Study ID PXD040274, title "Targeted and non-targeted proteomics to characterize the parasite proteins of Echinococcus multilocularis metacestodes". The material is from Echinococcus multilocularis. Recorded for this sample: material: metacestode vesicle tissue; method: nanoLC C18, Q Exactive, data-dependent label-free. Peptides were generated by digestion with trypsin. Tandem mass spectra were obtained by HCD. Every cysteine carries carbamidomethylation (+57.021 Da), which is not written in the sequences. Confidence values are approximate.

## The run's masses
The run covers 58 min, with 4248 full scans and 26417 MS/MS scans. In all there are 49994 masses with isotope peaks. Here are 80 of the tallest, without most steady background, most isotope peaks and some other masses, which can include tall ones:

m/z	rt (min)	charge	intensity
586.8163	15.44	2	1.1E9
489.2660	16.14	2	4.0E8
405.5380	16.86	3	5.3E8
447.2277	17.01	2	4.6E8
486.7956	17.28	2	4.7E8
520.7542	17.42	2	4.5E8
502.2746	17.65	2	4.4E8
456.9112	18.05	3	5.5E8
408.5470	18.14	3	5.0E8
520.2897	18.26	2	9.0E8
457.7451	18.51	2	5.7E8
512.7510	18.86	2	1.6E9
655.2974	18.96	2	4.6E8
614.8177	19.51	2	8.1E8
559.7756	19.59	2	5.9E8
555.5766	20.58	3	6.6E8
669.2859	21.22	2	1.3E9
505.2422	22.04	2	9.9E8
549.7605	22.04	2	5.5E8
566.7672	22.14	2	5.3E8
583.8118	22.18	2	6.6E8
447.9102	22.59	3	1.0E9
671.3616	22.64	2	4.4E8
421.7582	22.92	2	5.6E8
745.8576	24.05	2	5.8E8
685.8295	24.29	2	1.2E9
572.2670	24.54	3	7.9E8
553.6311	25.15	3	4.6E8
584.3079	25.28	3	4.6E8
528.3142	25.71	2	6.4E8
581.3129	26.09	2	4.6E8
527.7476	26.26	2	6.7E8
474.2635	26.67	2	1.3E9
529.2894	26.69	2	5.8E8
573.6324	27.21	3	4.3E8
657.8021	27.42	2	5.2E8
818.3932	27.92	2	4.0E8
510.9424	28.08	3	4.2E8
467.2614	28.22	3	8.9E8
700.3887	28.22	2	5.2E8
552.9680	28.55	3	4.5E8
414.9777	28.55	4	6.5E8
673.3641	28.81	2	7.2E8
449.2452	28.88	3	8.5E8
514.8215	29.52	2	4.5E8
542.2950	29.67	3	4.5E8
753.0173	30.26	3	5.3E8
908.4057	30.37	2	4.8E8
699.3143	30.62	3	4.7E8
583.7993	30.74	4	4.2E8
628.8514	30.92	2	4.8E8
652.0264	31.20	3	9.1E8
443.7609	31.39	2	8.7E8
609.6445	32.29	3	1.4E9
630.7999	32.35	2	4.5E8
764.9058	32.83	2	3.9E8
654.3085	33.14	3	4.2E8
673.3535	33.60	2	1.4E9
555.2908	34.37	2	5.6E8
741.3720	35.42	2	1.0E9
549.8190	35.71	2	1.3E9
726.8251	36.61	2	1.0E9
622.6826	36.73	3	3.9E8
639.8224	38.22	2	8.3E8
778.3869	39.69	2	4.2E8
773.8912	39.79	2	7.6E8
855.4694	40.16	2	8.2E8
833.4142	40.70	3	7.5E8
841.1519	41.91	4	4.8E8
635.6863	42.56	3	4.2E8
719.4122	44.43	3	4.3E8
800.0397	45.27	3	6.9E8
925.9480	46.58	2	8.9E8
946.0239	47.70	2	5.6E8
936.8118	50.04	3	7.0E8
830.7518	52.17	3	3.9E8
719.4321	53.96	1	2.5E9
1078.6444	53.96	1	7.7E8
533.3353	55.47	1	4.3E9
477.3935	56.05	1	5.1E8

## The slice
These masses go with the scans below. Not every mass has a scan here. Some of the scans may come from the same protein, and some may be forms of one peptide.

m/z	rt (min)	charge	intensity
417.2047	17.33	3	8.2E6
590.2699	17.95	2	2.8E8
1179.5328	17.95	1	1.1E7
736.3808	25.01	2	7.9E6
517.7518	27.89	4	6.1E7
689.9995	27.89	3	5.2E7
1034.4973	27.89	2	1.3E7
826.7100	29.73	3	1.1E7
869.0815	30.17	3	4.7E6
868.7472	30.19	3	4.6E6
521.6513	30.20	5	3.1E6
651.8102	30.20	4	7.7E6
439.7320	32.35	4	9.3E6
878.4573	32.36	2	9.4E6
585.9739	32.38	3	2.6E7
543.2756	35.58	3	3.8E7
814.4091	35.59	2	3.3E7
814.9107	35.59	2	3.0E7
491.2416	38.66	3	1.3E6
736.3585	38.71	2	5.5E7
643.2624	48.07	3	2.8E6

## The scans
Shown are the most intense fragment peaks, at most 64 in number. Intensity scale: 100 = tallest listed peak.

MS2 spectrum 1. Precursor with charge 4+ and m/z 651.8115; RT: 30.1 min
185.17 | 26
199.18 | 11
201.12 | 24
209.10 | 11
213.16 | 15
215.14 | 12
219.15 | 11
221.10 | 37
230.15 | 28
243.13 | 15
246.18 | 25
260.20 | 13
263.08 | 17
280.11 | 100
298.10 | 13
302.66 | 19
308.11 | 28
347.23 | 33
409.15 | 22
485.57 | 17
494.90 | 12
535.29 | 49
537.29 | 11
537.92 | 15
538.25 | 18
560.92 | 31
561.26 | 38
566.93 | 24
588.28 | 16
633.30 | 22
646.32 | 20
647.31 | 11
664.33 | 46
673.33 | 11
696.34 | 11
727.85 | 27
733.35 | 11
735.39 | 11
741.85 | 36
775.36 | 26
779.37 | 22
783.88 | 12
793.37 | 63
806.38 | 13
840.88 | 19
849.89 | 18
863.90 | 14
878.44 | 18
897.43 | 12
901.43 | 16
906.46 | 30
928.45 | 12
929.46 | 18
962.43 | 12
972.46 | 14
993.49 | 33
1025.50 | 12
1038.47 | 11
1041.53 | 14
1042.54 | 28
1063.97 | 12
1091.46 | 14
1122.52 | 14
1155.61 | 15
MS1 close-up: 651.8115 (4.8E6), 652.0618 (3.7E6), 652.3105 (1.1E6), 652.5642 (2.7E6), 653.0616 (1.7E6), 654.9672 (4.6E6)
Identified fragments: a2 = 280.11, y7 = 793.37, y5 = 535.29, y6 = 664.33, b12++ = 741.85, y9 = 993.49, y3 = 347.23, y8 = 906.46, int. TK = 230.15, b2 = 308.11, y7-H2O = 775.36, y2 = 246.18, int. SL = 201.12, b14+++ = 566.93, b3 = 409.15, b6 = 779.37, b5-NH3 = 633.30, y6-H2O = 646.32, b14-H2O++ = 840.88, b7 = 878.44, b14++ = 849.89, b13+++ isotope = 538.25, b9++ = 588.28, b13+++ = 537.92, int. LE = 243.13, y10 = 1122.52, y15++ = 863.90, int. CH = 298.10, b13++ = 806.38, b12+++ = 494.90, y14++ = 783.88, int. LE-CO = 215.14, b18++ = 1063.97, y18-H2O++ = 1025.50, b15-H2O++ = 897.43, b16-NH3++ = 962.43, precursor-H2O++++ = 647.31, b8 = 1038.47
Best hit: CFTKLEVCHLGHESLEEGMTVK
Est. probability: 99%
Also possible: none
From: Calpain (EmuJ_000719700, A0A068YBR8)

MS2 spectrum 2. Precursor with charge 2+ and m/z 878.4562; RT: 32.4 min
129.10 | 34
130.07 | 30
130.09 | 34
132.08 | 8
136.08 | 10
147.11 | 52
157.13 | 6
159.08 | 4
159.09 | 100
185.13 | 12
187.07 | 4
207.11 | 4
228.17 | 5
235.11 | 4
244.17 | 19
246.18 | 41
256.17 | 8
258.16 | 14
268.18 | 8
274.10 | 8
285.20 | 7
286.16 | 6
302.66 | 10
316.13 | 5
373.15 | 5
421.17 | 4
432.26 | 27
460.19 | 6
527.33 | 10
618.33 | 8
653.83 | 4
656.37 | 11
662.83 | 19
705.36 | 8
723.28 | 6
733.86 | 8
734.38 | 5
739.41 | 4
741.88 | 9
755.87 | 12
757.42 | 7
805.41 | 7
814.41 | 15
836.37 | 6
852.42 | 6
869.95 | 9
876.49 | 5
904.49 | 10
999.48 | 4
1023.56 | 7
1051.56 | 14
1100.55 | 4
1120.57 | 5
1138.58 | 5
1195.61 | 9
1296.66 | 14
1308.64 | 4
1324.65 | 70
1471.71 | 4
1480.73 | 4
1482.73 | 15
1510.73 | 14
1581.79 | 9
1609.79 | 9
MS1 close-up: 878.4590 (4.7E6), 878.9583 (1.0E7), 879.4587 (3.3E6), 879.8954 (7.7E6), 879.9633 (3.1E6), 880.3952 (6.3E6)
Identified fragments: immonium W = 159.09, b11 = 1324.65, y1 = 147.11, y2 = 246.18, y1-H2O = 129.10, y1-NH3 = 130.09, y3 = 432.26, b11++ = 662.83, a12 = 1482.73, y13++ = 814.41, int. WV-CO = 258.16, b8 = 1051.56, b12 = 1510.73, a11 = 1296.66, b12++ = 755.87, b5 = 656.37, b7 = 904.49, b4 = 527.33, precursor-NH3++ = 869.95, b13 = 1609.79, b10 = 1195.61, b2-NH3 = 268.18, y5 = 618.33, int. SGE = 274.10, y6 = 705.36, b13++ = 805.41, b6 = 757.42, a8 = 1023.56, b2 = 285.20, int. WV = 286.16, y7 = 852.42, int. SGEW = 460.19, int. GEW = 373.15, y2-H2O = 228.17, a7 = 876.49, b9 = 1138.58, b9-H2O = 1120.57, int. EW = 316.13, int. GE-CO = 159.08, int. FS-CO = 207.11, int. GE = 187.07, y8 = 999.48, y9 = 1100.55, y12 = 1471.71, int. FSGE = 421.17, int. FS = 235.11, b6-H2O = 739.41, b11-H2O++ = 653.83
Best hit: KRLEETFFSGEWVK
Est. probability: 99%
Also possible: none
From: Calpain (EmuJ_000719700, A0A068YBR8)

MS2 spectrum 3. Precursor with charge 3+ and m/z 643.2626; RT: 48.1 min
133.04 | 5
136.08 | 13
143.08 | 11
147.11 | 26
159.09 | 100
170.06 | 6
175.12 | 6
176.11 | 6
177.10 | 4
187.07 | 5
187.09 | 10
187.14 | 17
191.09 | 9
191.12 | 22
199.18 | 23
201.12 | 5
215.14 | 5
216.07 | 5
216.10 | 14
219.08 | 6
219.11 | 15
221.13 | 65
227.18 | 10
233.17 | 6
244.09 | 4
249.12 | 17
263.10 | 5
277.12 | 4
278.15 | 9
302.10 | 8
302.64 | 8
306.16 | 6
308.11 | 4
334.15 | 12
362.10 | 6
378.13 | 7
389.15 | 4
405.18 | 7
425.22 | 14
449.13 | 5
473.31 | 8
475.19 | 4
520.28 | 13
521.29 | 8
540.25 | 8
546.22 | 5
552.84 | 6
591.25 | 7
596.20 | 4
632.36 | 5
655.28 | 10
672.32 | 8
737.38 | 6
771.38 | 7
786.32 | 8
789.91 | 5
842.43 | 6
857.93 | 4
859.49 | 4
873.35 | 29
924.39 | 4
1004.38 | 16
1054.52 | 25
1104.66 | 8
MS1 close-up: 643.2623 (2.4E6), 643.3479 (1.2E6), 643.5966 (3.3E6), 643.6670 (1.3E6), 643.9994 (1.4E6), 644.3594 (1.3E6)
Identified fragments: immonium W = 159.09, y7 = 873.35, y1 = 147.11, a2 = 191.12, y8 = 1004.38, b2 = 219.11, y3 = 425.22, y5 = 655.28, y2 = 278.15, int. DGE = 302.10, y6 = 786.32, y4 = 540.25, b6 = 591.25, int. DDF = 378.13, b4 = 405.18, int. MDD = 362.10, int. ADG = 244.09, b8 = 924.39
Best hit: FAADGEFWMSMDDFMK
Est. probability: 99%
Also possible: none
From: Calpain (EmuJ_000719700, A0A068YBR8)

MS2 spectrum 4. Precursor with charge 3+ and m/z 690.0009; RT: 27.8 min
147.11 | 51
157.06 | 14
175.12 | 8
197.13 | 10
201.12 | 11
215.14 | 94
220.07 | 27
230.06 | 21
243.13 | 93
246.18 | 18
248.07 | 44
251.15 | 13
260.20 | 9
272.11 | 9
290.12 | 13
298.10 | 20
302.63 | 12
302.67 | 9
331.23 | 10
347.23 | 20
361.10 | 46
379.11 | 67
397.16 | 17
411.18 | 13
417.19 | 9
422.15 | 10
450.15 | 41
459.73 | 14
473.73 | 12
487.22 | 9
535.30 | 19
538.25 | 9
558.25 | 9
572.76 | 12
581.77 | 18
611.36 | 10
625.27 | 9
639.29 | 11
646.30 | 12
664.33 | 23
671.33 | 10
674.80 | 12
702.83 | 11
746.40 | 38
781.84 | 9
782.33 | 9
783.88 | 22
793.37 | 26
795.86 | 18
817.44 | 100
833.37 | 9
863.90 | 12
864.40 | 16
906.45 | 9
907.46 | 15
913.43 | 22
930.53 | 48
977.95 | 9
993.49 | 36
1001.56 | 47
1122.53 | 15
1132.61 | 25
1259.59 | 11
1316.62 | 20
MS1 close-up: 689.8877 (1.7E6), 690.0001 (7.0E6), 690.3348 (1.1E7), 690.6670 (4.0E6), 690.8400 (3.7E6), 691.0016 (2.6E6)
Compared with scan 1, the neutral mass is about 536.24 Da lighter. Shared peaks include that scan's y2, y3, y6, y7, y9, y10, y14++ and y15++. Shifted by that mass, divided by the ion's charge: that scan's b6 to 243.13 (b2 here), b12++ to 473.73 (b8++ here), b13++ to 538.25 (b9++ here), b14++ to 581.77 (b10++ here), b18++ to 795.86 (b14++ here).
Identified fragments: a2 = 215.14, b2 = 243.13, y1 = 147.11, y9 = 993.49, y7 = 793.37, y6 = 664.33, y16++ = 913.43, y14++ = 783.88, int. CH = 298.10, y12 = 1316.62, y3 = 347.23, y2 = 246.18, b14++ = 795.86, b10++ = 581.77, int. VCH = 397.16, y15++ isotope = 864.40, y10 = 1122.53, int. GMT = 290.12, int. CHL = 411.18, int. HL = 251.15, b10-H2O++ = 572.76, b8++ = 473.73, y15++ = 863.90, y11 = 1259.59, b5 = 639.29, int. SL = 201.12, b12++ = 702.83, y17++ = 977.95, b9++ = 538.25, int. GMT-H2O = 272.11
Best hit: LEVCHLGHESLEEGMTVK
Est. probability: 99%
Also possible: none
From: Calpain (EmuJ_000719700, A0A068YBR8)

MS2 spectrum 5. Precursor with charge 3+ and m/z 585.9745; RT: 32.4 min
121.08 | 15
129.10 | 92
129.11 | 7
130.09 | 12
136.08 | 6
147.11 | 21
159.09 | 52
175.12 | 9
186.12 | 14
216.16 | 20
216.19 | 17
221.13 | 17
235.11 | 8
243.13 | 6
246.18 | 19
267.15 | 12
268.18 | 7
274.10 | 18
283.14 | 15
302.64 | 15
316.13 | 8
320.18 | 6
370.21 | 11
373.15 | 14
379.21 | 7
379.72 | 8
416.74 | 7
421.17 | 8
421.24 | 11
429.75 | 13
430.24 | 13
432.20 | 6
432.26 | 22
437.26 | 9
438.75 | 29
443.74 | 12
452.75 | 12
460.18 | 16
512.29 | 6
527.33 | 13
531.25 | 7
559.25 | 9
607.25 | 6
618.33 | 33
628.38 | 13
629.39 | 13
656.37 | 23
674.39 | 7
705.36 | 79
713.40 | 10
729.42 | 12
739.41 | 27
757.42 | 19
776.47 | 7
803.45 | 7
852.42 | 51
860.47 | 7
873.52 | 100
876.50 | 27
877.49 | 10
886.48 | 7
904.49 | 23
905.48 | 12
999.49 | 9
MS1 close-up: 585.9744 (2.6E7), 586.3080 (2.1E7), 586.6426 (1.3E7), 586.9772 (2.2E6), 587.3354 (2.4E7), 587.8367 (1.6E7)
The same neutral mass as scan 2, in a different charge state and at about the same time. Recurring here: scan 2's b7, y1, y2, y3, y5, y6, y7 and y8.
Identified fragments: y1-H2O = 129.10, y6 = 705.36, immonium W = 159.09, y7 = 852.42, y5 = 618.33, b6-H2O = 739.41, b7 = 904.49, b5 = 656.37, y3 = 432.26, y1 = 147.11, b6 = 757.42, y2 = 246.18, int. SGE = 274.10, int. SGEW = 460.18, int. GEW = 373.15, b4 = 527.33, a5 = 628.38, y1-NH3 = 130.09, a6 = 729.42, b7++ = 452.75, b7-H2O++ = 443.74, b6-H2O++ = 370.21, y8 = 999.49, int. FSGE = 421.17, int. FS = 235.11, int. EW = 316.13, b2-NH3 = 268.18, b7-H2O = 886.48, b6++ = 379.21, immonium R = 129.11, int. LE = 243.13, b5-NH3++ = 320.18
Best hit: KRLEETFFSGEWVK
Est. probability: 99%
Also possible: none
From: Calpain (EmuJ_000719700, A0A068YBR8)

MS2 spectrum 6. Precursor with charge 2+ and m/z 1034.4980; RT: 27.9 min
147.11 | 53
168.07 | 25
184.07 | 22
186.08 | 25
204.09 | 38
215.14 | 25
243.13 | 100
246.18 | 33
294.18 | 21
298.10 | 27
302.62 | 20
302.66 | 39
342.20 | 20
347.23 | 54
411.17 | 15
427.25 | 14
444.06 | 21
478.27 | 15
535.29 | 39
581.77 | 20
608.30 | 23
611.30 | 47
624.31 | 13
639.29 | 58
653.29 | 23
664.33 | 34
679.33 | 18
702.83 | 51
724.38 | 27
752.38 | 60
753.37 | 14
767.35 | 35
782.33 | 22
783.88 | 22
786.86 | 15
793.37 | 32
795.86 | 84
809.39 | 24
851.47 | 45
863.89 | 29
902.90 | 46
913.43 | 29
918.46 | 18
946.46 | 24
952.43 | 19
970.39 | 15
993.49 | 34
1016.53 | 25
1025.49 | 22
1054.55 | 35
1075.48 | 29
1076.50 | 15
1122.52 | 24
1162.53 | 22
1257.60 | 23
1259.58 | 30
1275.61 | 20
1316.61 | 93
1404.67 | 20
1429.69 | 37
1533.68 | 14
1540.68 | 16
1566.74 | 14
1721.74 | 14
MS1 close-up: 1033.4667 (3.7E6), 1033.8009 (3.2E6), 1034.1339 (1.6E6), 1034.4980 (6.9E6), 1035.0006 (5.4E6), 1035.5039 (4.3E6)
The same neutral mass as scan 4, in a different charge state and at about the same time. Shared peaks include that scan's y7, y9, y10, y11, y12, y14++, y15++ and y16++.
Identified fragments: b2 = 243.13, y12 = 1316.61, b14++ = 795.86, b6 = 752.38, b5 = 639.29, y3 = 347.23, y1 = 147.11, b12++ = 702.83, a5 = 611.30, b16-H2O++ = 902.90, y5 = 535.29, y13 = 1429.69, b13++ = 767.35, y6 = 664.33, y9 = 993.49, y2 = 246.18, y7 = 793.37, y11 = 1259.58, y16++ = 913.43, y15++ = 863.89, b9 = 1075.48, int. CH = 298.10, a6 = 724.38, a2 = 215.14, y10 = 1122.52, b7 = 809.39, b8 = 946.46, b11-H2O = 1257.60, precursor-H2O++ = 1025.49, b10 = 1162.53, y14++ = 783.88, b3 = 342.20, b12 = 1404.67, b10++ = 581.77, b11 = 1275.61, b17-H2O++ = 952.43, a8 = 918.46, b14-H2O++ = 786.86, y4 = 478.27, y14 = 1566.74, b13 = 1533.68, b15 = 1721.74
Best hit: LEVCHLGHESLEEGMTVK
Est. probability: 99%
Also possible: none
From: Calpain (EmuJ_000719700, A0A068YBR8)

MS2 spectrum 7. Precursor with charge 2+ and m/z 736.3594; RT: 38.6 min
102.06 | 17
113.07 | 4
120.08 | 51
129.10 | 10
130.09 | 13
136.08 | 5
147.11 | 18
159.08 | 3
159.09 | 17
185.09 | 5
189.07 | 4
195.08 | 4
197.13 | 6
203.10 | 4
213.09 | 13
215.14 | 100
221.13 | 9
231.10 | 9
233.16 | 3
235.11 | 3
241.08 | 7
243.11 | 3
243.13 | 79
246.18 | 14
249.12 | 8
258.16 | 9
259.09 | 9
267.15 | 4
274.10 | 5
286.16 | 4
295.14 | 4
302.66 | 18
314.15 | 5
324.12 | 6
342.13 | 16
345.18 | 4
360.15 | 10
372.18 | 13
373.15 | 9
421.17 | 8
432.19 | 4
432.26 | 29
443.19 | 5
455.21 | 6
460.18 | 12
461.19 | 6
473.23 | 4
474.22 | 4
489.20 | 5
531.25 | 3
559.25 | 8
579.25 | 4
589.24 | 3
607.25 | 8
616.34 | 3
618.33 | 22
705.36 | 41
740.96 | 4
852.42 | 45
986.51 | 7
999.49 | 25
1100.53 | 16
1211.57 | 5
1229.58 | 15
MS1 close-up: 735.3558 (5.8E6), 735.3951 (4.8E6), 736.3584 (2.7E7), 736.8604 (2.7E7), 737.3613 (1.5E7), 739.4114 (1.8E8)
Compared with scan 2, the neutral mass is about 284.19 Da lighter. Recurring here: that scan's y1, y2, y3, y5, y6, y7, y8 and y9. Moved by the same mass: scan 2's b4 to 243.13 (b2 here), b5 to 372.18 (b3 here), b6 to 473.23 (b4 here).
Identified fragments: a2 = 215.14, b2 = 243.13, immonium F = 120.08, y7 = 852.42, y6 = 705.36, y3 = 432.26, y8 = 999.49, y5 = 618.33, y1 = 147.11, immonium W = 159.09, immonium E = 102.06, y9 = 1100.53, y10 = 1229.58, y2 = 246.18, int. ET-H2O = 213.09, b3 = 372.18, y1-NH3 = 130.09, int. SGEW = 460.18, y1-H2O = 129.10, int. TF-CO = 221.13, int. WV-CO = 258.16, int. EE = 259.09, int. ET = 231.10, int. FSGE = 421.17, int. TF = 249.12, int. EE-H2O = 241.08, b4-H2O = 455.21, int. SGE = 274.10, y10-H2O = 1211.57, int. WV = 286.16, b4 = 473.23, int. ET-CO = 203.10, int. FF-CO = 267.15, int. FF = 295.14, int. FS = 235.11
Best hit: LEETFFSGEWVK
Est. probability: 99%
Also possible: none
From: Calpain (EmuJ_000719700, A0A068YBR8)

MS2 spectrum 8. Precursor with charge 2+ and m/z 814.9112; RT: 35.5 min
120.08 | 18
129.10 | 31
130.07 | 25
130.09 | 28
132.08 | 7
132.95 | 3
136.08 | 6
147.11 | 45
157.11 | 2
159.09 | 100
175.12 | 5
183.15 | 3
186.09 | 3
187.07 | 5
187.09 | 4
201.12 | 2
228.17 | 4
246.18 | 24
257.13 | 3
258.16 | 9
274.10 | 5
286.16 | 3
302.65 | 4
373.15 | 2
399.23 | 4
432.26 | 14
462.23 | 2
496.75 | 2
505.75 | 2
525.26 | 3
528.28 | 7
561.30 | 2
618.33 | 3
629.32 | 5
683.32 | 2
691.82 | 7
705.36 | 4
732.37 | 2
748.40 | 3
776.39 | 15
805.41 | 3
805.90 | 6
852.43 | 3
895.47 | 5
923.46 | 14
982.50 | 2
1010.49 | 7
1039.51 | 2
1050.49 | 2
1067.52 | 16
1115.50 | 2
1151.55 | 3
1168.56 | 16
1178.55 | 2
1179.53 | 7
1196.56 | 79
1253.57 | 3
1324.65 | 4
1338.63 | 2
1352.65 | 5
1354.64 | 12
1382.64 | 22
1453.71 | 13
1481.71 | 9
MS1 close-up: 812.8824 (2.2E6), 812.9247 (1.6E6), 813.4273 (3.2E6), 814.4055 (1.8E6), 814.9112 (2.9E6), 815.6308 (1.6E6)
Identified fragments: immonium W = 159.09, b10 = 1196.56, y1 = 147.11, y1-H2O = 129.10, y1-NH3 = 130.09, y2 = 246.18, b11 = 1382.64, immonium F = 120.08, a10 = 1168.56, b9 = 1067.52, b6 = 776.39, b7 = 923.46, y3 = 432.26, y12-H2O = 1453.71, a11 = 1354.64, b12 = 1481.71, b8 = 1010.49, b11++ = 691.82, b4 = 528.28, b10-NH3 = 1179.53, precursor-NH3++ = 805.90, b5 = 629.32, a7 = 895.47, int. GE = 187.07, int. SGE = 274.10, y6 = 705.36, y2-H2O = 228.17, b3 = 399.23, precursor-H2O++ = 805.41, a6 = 748.40, y5 = 618.33, b9-H2O++ = 525.26, y7 = 852.43, b8-H2O++ = 496.75, a8 = 982.50, y4 = 561.30, b7++ = 462.23, b10-H2O = 1178.55, int. GEW = 373.15, b9-NH3 = 1050.49, b8++ = 505.75
Best hit: RLEETFFSGEWVK at M+1
Est. probability: 99%
Also possible: none
From: Calpain (EmuJ_000719700, A0A068YBR8)

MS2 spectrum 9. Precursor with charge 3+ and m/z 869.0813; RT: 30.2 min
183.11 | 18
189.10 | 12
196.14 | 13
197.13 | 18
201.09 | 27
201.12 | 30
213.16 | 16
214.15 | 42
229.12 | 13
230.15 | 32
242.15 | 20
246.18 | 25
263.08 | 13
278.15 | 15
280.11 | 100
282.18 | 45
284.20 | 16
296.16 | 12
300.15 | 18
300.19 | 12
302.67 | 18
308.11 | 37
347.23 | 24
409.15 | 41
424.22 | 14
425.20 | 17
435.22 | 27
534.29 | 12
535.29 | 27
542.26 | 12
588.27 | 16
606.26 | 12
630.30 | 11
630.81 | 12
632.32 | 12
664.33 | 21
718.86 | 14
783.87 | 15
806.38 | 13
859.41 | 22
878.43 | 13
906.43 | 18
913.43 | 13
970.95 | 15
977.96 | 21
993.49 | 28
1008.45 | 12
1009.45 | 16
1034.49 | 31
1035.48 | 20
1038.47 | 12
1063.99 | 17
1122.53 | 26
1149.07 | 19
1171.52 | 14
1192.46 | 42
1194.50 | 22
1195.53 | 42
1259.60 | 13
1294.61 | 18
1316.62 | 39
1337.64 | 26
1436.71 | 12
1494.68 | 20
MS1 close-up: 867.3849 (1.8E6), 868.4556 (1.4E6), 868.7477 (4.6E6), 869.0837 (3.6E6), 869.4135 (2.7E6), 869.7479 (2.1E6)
Identified fragments: a2 = 280.11, b3 = 409.15, y12 = 1316.62, b2 = 308.11, int. TK = 230.15, y18++ = 1034.49, int. SL = 201.12, y9 = 993.49, y5 = 535.29, y10 = 1122.53, y2 = 246.18, y3 = 347.23, y17++ = 977.96, y6 = 664.33, b17++ = 1035.48, y20++ = 1149.07, int. SL-H2O = 183.11, b15++ = 906.43, b18++ = 1063.99, b9++ = 588.27, b16++ = 970.95, y14++ = 783.87, b20-NH3++ = 1171.52, b13++ = 806.38, int. EV = 229.12, y16++ = 913.43, b7 = 878.43, y11 = 1259.60, b5-H2O = 632.32, b8 = 1038.47, y11++ isotope = 630.81, y11++ = 630.30
Best hit: CFTKLEVCHLGHESLEEGMTVK at M+1
Est. probability: 99%
Also possible: none
From: Calpain (EmuJ_000719700, A0A068YBR8)

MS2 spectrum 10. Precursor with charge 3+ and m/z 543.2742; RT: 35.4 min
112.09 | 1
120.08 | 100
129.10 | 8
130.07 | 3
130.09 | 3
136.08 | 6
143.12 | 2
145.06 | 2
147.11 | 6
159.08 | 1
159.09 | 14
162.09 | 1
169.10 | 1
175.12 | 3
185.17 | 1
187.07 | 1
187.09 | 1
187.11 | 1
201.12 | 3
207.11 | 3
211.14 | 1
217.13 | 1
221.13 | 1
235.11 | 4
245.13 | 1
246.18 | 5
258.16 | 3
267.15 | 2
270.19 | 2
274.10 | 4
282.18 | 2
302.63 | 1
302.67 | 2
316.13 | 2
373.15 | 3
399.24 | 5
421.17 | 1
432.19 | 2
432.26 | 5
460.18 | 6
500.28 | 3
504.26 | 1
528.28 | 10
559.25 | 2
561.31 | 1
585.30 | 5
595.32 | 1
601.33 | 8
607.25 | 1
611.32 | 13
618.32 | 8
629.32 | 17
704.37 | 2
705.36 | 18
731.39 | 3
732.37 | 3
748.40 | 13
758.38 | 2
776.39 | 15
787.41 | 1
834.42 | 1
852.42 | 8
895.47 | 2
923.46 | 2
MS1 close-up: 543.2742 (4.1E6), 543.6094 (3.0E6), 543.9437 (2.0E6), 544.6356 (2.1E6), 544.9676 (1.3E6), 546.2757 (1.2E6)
Against scan 2, the neutral mass is about 128.10 Da lighter. The peaks in common include that scan's y1, y2, y3, y5, y6 and y7. Moved by the same mass: that scan's b4 to 399.24 (b3 here), b5 to 528.28 (b4 here), b6 to 629.32 (b5 here), b7 to 776.39 (b6 here), b8 to 923.46 (b7 here).
Identified fragments: immonium F = 120.08, y6 = 705.36, b5 = 629.32, b6 = 776.39, immonium W = 159.09, a6 = 748.40, b5-H2O = 611.32, b4 = 528.28, y1-H2O = 129.10, y7 = 852.42, y5 = 618.32, a5 = 601.33, y1 = 147.11, int. SGEW = 460.18, y2 = 246.18, y3 = 432.26, b3 = 399.24, int. FS = 235.11, int. SGE = 274.10, int. GEW = 373.15, y1-NH3 = 130.09, a4 = 500.28, int. FS-CO = 207.11, a7 = 895.47, int. EW = 316.13, b2 = 270.19, int. SG = 145.06, b6-H2O = 758.38, b7 = 923.46, int. FSGE = 421.17, int. GE-CO = 159.08, y4 = 561.31, immonium R-NH3 = 112.09, int. GE = 187.07
Best hit: RLEETFFSGEWVK
Est. probability: 99%
Also possible: none
From: Calpain (EmuJ_000719700, A0A068YBR8)

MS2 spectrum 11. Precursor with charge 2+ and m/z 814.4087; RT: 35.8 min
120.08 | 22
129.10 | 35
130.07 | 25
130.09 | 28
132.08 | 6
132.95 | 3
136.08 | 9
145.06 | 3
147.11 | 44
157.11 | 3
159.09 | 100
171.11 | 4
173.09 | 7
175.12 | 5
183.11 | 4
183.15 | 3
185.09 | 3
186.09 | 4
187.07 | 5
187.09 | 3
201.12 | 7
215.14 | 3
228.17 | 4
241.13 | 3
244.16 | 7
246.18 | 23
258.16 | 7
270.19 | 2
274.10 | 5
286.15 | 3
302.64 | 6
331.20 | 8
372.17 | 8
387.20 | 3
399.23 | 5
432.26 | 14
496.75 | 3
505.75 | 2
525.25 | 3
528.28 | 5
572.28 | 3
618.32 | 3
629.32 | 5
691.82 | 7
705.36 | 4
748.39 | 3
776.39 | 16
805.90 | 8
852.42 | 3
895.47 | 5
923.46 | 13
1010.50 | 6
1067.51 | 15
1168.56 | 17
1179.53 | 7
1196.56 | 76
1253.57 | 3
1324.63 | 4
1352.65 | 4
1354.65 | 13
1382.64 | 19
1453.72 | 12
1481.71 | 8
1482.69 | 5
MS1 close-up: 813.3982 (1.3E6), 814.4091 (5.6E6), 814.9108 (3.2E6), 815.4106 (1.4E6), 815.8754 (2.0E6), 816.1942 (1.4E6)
Same neutral mass as scan 10, in a different charge state and at about the same time. Shared peaks include scan 10's b6, b7, y1, y2, y3, y5, y6 and y7.
Identified fragments: immonium W = 159.09, b10 = 1196.56, y1 = 147.11, y1-H2O = 129.10, y1-NH3 = 130.09, y2 = 246.18, immonium F = 120.08, b11 = 1382.64, a10 = 1168.56, b6 = 776.39, b9 = 1067.51, y3 = 432.26, b7 = 923.46, a12 = 1453.72, b12 = 1481.71, precursor-NH3++ = 805.90, int. WV-CO = 258.16, b10-NH3 = 1179.53, b11++ = 691.82, b8 = 1010.50, int. GE = 187.07, b5 = 629.32, int. SGE = 274.10, b3 = 399.23, a7 = 895.47, b4 = 528.28, y2-H2O = 228.17, y6 = 705.36, int. WV = 286.15, y5 = 618.32, b9-H2O++ = 525.25, a6 = 748.39, b8-H2O++ = 496.75, y7 = 852.42, int. SG = 145.06, b8++ = 505.75, b2 = 270.19
Best hit: RLEETFFSGEWVK
Est. probability: 99%
Also possible: none
From: Calpain (EmuJ_000719700, A0A068YBR8)

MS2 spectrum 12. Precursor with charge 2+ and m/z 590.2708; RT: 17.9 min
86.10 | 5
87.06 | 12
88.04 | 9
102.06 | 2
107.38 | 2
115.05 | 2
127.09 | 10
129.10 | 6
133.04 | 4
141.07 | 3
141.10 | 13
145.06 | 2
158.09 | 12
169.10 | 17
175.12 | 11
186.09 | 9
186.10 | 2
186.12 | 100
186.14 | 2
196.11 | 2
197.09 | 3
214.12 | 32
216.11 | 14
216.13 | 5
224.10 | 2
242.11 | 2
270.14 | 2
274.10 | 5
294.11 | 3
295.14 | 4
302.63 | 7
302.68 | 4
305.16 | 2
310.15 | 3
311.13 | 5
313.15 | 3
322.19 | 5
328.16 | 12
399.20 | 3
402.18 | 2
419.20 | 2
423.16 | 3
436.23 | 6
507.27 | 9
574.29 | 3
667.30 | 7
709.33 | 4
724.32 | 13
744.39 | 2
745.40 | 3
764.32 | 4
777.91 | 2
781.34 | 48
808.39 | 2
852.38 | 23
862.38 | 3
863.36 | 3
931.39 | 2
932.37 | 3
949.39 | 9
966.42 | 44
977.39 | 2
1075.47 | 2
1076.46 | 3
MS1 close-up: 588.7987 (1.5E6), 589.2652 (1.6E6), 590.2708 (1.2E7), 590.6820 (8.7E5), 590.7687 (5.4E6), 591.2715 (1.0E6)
Identified fragments: a2 = 186.12, y7 = 781.34, y9 = 966.42, b2 = 214.12, y8 = 852.38, y6 = 724.32, a1 = 87.06, y1-NH3 = 158.09, b3 = 328.16, y1 = 175.12, y9-NH3 = 949.39, y4 = 507.27, int. NA = 186.09, y5 = 667.30, y3 = 436.23, b3-NH3 = 311.13, y2 = 322.19, y7-NH3 = 764.32, immonium C(cam) = 133.04, b2-NH3 = 197.09, b3-H2O = 310.15, b4 = 399.20, y3-NH3 = 419.20, y2-NH3 = 305.16, b2-H2O = 196.11, int. GG = 115.05
Best hit: NVNAGGCANFR
Est. probability: 99%
Also possible: none
From: Calpain (EmuJ_000719700, A0A068YBR8)

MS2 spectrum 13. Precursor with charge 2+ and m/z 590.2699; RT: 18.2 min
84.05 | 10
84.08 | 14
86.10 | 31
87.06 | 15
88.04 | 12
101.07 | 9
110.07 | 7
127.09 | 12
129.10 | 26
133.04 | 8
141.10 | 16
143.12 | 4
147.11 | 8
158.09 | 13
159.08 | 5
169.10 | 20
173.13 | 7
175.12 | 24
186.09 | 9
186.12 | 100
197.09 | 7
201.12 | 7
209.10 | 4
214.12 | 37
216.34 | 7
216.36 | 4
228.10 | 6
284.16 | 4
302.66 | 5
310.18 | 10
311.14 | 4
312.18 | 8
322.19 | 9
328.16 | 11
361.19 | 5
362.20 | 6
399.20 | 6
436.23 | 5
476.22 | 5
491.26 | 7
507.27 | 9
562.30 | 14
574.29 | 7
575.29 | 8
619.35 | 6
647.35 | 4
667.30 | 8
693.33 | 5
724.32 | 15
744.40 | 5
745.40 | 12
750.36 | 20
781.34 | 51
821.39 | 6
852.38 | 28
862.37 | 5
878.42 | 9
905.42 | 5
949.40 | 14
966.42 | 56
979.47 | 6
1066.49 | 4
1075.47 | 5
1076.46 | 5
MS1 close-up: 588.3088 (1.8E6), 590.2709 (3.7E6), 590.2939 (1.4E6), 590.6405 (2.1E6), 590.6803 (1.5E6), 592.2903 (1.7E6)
Same precursor as scan 12 and at about the same time. The peaks in common include scan 12's y2, y3, y4, y5, y6, y7, y8 and y9.
Identified fragments: a2 = 186.12, y9 = 966.42, y7 = 781.34, b2 = 214.12, y8 = 852.38, y1 = 175.12, y6 = 724.32, a1 = 87.06, y9-NH3 = 949.40, y1-NH3 = 158.09, b3 = 328.16, int. NA = 186.09, y2 = 322.19, y4 = 507.27, y5 = 667.30, immonium C(cam) = 133.04, b2-NH3 = 197.09, b4 = 399.20, y3 = 436.23, b3-NH3 = 311.14
Best hit: NVNAGGCANFR
Est. probability: 99%
Also possible: none
From: Calpain (EmuJ_000719700, A0A068YBR8)

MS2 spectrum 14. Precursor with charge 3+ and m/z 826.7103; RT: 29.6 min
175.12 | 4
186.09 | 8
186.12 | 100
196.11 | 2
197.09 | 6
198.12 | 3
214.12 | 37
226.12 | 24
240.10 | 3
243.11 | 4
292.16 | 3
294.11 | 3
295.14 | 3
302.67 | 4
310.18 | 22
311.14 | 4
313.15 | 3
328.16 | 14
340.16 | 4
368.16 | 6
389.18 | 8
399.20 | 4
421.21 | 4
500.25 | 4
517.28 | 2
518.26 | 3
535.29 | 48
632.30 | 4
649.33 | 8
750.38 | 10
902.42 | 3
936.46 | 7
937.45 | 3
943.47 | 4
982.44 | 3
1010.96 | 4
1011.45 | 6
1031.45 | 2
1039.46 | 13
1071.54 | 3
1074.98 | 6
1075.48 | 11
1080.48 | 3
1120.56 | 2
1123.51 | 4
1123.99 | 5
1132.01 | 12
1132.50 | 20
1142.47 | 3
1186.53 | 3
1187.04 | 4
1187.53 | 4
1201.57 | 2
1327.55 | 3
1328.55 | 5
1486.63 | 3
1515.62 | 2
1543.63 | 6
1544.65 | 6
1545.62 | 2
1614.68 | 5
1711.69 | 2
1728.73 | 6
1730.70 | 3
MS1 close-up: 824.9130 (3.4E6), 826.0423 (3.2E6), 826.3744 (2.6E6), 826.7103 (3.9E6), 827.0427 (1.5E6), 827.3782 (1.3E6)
Identified fragments: a2 = 186.12, y4 = 535.29, b2 = 214.12, int. PQ = 226.12, y2 = 310.18, y19++ isotope = 1132.50, b3 = 328.16, y17++ = 1039.46, y19++ = 1132.01, y18++ isotope = 1075.48, y6 = 750.38, int. PQY = 389.18, int. NA = 186.09, y5 = 649.33, y7 = 936.46, y18++ = 1074.98, b2-NH3 = 197.09, y16++ isotope = 1011.45, b3-NH3 = 311.14, b4 = 399.20, int. NAG = 243.11, y3-NH3 = 421.21, int. NPQ = 340.16, y16++ = 1010.96, y5-NH3 = 632.30, y14++ = 902.42, int. PQ-CO = 198.12, y2-H2O = 292.16, int. TNP = 313.15, int. TNP-H2O = 295.14, y15++ = 982.44, y4-NH3 = 518.26, b2-H2O = 196.11, y4-H2O = 517.28
Best hit: NVNAGGCANFRDTYWTNPQYK at M+2
Est. probability: 99%
Also possible: none
From: Calpain (EmuJ_000719700, A0A068YBR8)

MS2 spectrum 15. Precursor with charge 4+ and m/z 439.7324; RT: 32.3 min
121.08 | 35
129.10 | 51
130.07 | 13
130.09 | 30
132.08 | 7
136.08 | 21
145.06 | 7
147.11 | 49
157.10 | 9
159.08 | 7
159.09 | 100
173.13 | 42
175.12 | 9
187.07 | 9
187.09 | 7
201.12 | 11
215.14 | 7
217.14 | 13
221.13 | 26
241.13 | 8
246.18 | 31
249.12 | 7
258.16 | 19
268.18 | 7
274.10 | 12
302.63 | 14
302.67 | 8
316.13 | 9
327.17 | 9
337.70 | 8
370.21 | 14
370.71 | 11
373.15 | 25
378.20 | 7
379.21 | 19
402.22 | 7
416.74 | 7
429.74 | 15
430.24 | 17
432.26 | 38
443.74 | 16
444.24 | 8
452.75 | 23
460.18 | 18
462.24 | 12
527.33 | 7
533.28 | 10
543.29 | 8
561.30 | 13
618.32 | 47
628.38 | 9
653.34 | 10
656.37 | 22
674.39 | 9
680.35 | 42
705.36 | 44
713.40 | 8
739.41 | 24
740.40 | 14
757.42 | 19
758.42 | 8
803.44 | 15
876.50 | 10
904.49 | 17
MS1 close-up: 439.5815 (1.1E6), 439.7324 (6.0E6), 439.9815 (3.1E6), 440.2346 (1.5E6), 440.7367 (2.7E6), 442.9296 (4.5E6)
The same neutral mass as scan 5, at another charge and at about the same time. The peaks in common include scan 5's b6++, b7, b7++, y1, y2, y3, y5 and y6.
Identified fragments: immonium W = 159.09, y1-H2O = 129.10, y1 = 147.11, y5 = 618.32, y6 = 705.36, y3 = 432.26, y2 = 246.18, y1-NH3 = 130.09, int. TF-CO = 221.13, int. GEW = 373.15, b6-H2O = 739.41, b7++ = 452.75, b5 = 656.37, b6 = 757.42, b6++ = 379.21, int. SGEW = 460.18, b7 = 904.49, b7-H2O++ = 443.74, b6-H2O++ = 370.21, y4 = 561.30, int. SGE = 274.10, a7 = 876.50, int. EW = 316.13, int. GE = 187.07, a5 = 628.38, b7-NH3++ = 444.24, y4-H2O = 543.29, b4 = 527.33, int. SG = 145.06, int. TF = 249.12, b2-NH3 = 268.18, int. GE-CO = 159.08
Best hit: KRLEETFFSGEWVK
Est. probability: 99%
Also possible: none
From: Calpain (EmuJ_000719700, A0A068YBR8)

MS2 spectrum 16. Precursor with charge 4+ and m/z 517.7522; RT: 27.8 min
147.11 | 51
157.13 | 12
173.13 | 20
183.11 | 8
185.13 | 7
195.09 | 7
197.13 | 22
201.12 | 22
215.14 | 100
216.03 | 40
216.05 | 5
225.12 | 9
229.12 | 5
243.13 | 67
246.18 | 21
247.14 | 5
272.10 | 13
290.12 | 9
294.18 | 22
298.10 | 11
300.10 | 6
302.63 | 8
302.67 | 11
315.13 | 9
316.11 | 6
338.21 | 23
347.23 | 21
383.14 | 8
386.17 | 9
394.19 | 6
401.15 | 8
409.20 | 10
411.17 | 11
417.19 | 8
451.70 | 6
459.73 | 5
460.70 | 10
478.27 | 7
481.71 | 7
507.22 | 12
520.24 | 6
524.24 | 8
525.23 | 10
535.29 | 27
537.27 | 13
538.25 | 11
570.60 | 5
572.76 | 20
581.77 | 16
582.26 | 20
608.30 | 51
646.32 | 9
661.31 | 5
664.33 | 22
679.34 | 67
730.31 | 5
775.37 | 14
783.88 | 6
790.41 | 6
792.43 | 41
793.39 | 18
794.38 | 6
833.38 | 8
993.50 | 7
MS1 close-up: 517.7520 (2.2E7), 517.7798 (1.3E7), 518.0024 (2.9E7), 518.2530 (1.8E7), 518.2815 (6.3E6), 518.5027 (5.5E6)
Same neutral mass as scan 4, at another charge and at about the same time. The peaks in common include scan 4's b9++, b10++, y1, y2, y3, y6, y9 and y14++.
Identified fragments: a2 = 215.14, b2 = 243.13, y1 = 147.11, y5 = 535.29, y6 = 664.33, int. SL = 201.12, y3 = 347.23, y2 = 246.18, b10-H2O++ = 572.76, int. SL-CO = 173.13, b10++ = 581.77, y7-H2O = 775.37, int. GMT-H2O = 272.10, b9++ = 538.25, int. CH = 298.10, b2-H2O = 225.12, int. GMT = 290.12, y6-H2O = 646.32, int. SL-H2O = 183.11, y9 = 993.50, y4 = 478.27, int. GH = 195.09, int. EEG = 316.11, y14++ = 783.88, int. EV = 229.12
Best hit: LEVCHLGHESLEEGMTVK
Est. probability: 99%
Also possible: none
From: Calpain (EmuJ_000719700, A0A068YBR8)
Another precursor seems to contribute: ELLAAQDFK [z=2] - y2 = 294.18, y4 = 537.27, y5 = 608.30, y6 = 679.34, y7 = 792.43

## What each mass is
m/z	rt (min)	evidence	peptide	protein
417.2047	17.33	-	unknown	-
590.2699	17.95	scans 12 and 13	NVNAGGCANFR	Calpain (A0A068YBR8)
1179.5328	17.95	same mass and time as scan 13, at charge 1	NVNAGGCANFR	Calpain (A0A068YBR8)
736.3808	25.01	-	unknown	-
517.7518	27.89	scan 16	LEVCHLGHESLEEGMTVK	Calpain (A0A068YBR8)
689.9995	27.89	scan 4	LEVCHLGHESLEEGMTVK	Calpain (A0A068YBR8)
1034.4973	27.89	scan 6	LEVCHLGHESLEEGMTVK	Calpain (A0A068YBR8)
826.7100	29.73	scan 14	NVNAGGCANFRDTYWTNPQYK at M+2	Calpain (A0A068YBR8)
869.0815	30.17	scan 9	CFTKLEVCHLGHESLEEGMTVK at M+1	Calpain (A0A068YBR8)
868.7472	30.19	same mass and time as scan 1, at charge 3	CFTKLEVCHLGHESLEEGMTVK	Calpain (A0A068YBR8)
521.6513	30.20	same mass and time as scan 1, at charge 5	CFTKLEVCHLGHESLEEGMTVK	Calpain (A0A068YBR8)
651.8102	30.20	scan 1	CFTKLEVCHLGHESLEEGMTVK	Calpain (A0A068YBR8)
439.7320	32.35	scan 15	KRLEETFFSGEWVK	Calpain (A0A068YBR8)
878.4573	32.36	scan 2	KRLEETFFSGEWVK	Calpain (A0A068YBR8)
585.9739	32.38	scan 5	KRLEETFFSGEWVK	Calpain (A0A068YBR8)
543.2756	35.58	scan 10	RLEETFFSGEWVK	Calpain (A0A068YBR8)
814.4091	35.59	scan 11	RLEETFFSGEWVK	Calpain (A0A068YBR8)
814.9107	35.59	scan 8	RLEETFFSGEWVK at M+1	Calpain (A0A068YBR8)
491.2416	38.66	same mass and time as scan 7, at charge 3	LEETFFSGEWVK	Calpain (A0A068YBR8)
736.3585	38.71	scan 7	LEETFFSGEWVK	Calpain (A0A068YBR8)
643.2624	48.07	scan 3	FAADGEFWMSMDDFMK	Calpain (A0A068YBR8)

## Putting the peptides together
- Scans 1, 2, 3, 4, 5, 6, 7, 8, 9, 10, 11, 12, 13, 14, 15 and 16: 8 peptides of Calpain (EmuJ_000719700, A0A068YBR8). These scans cover residues 366-403 and 406-440 of its 754 residues.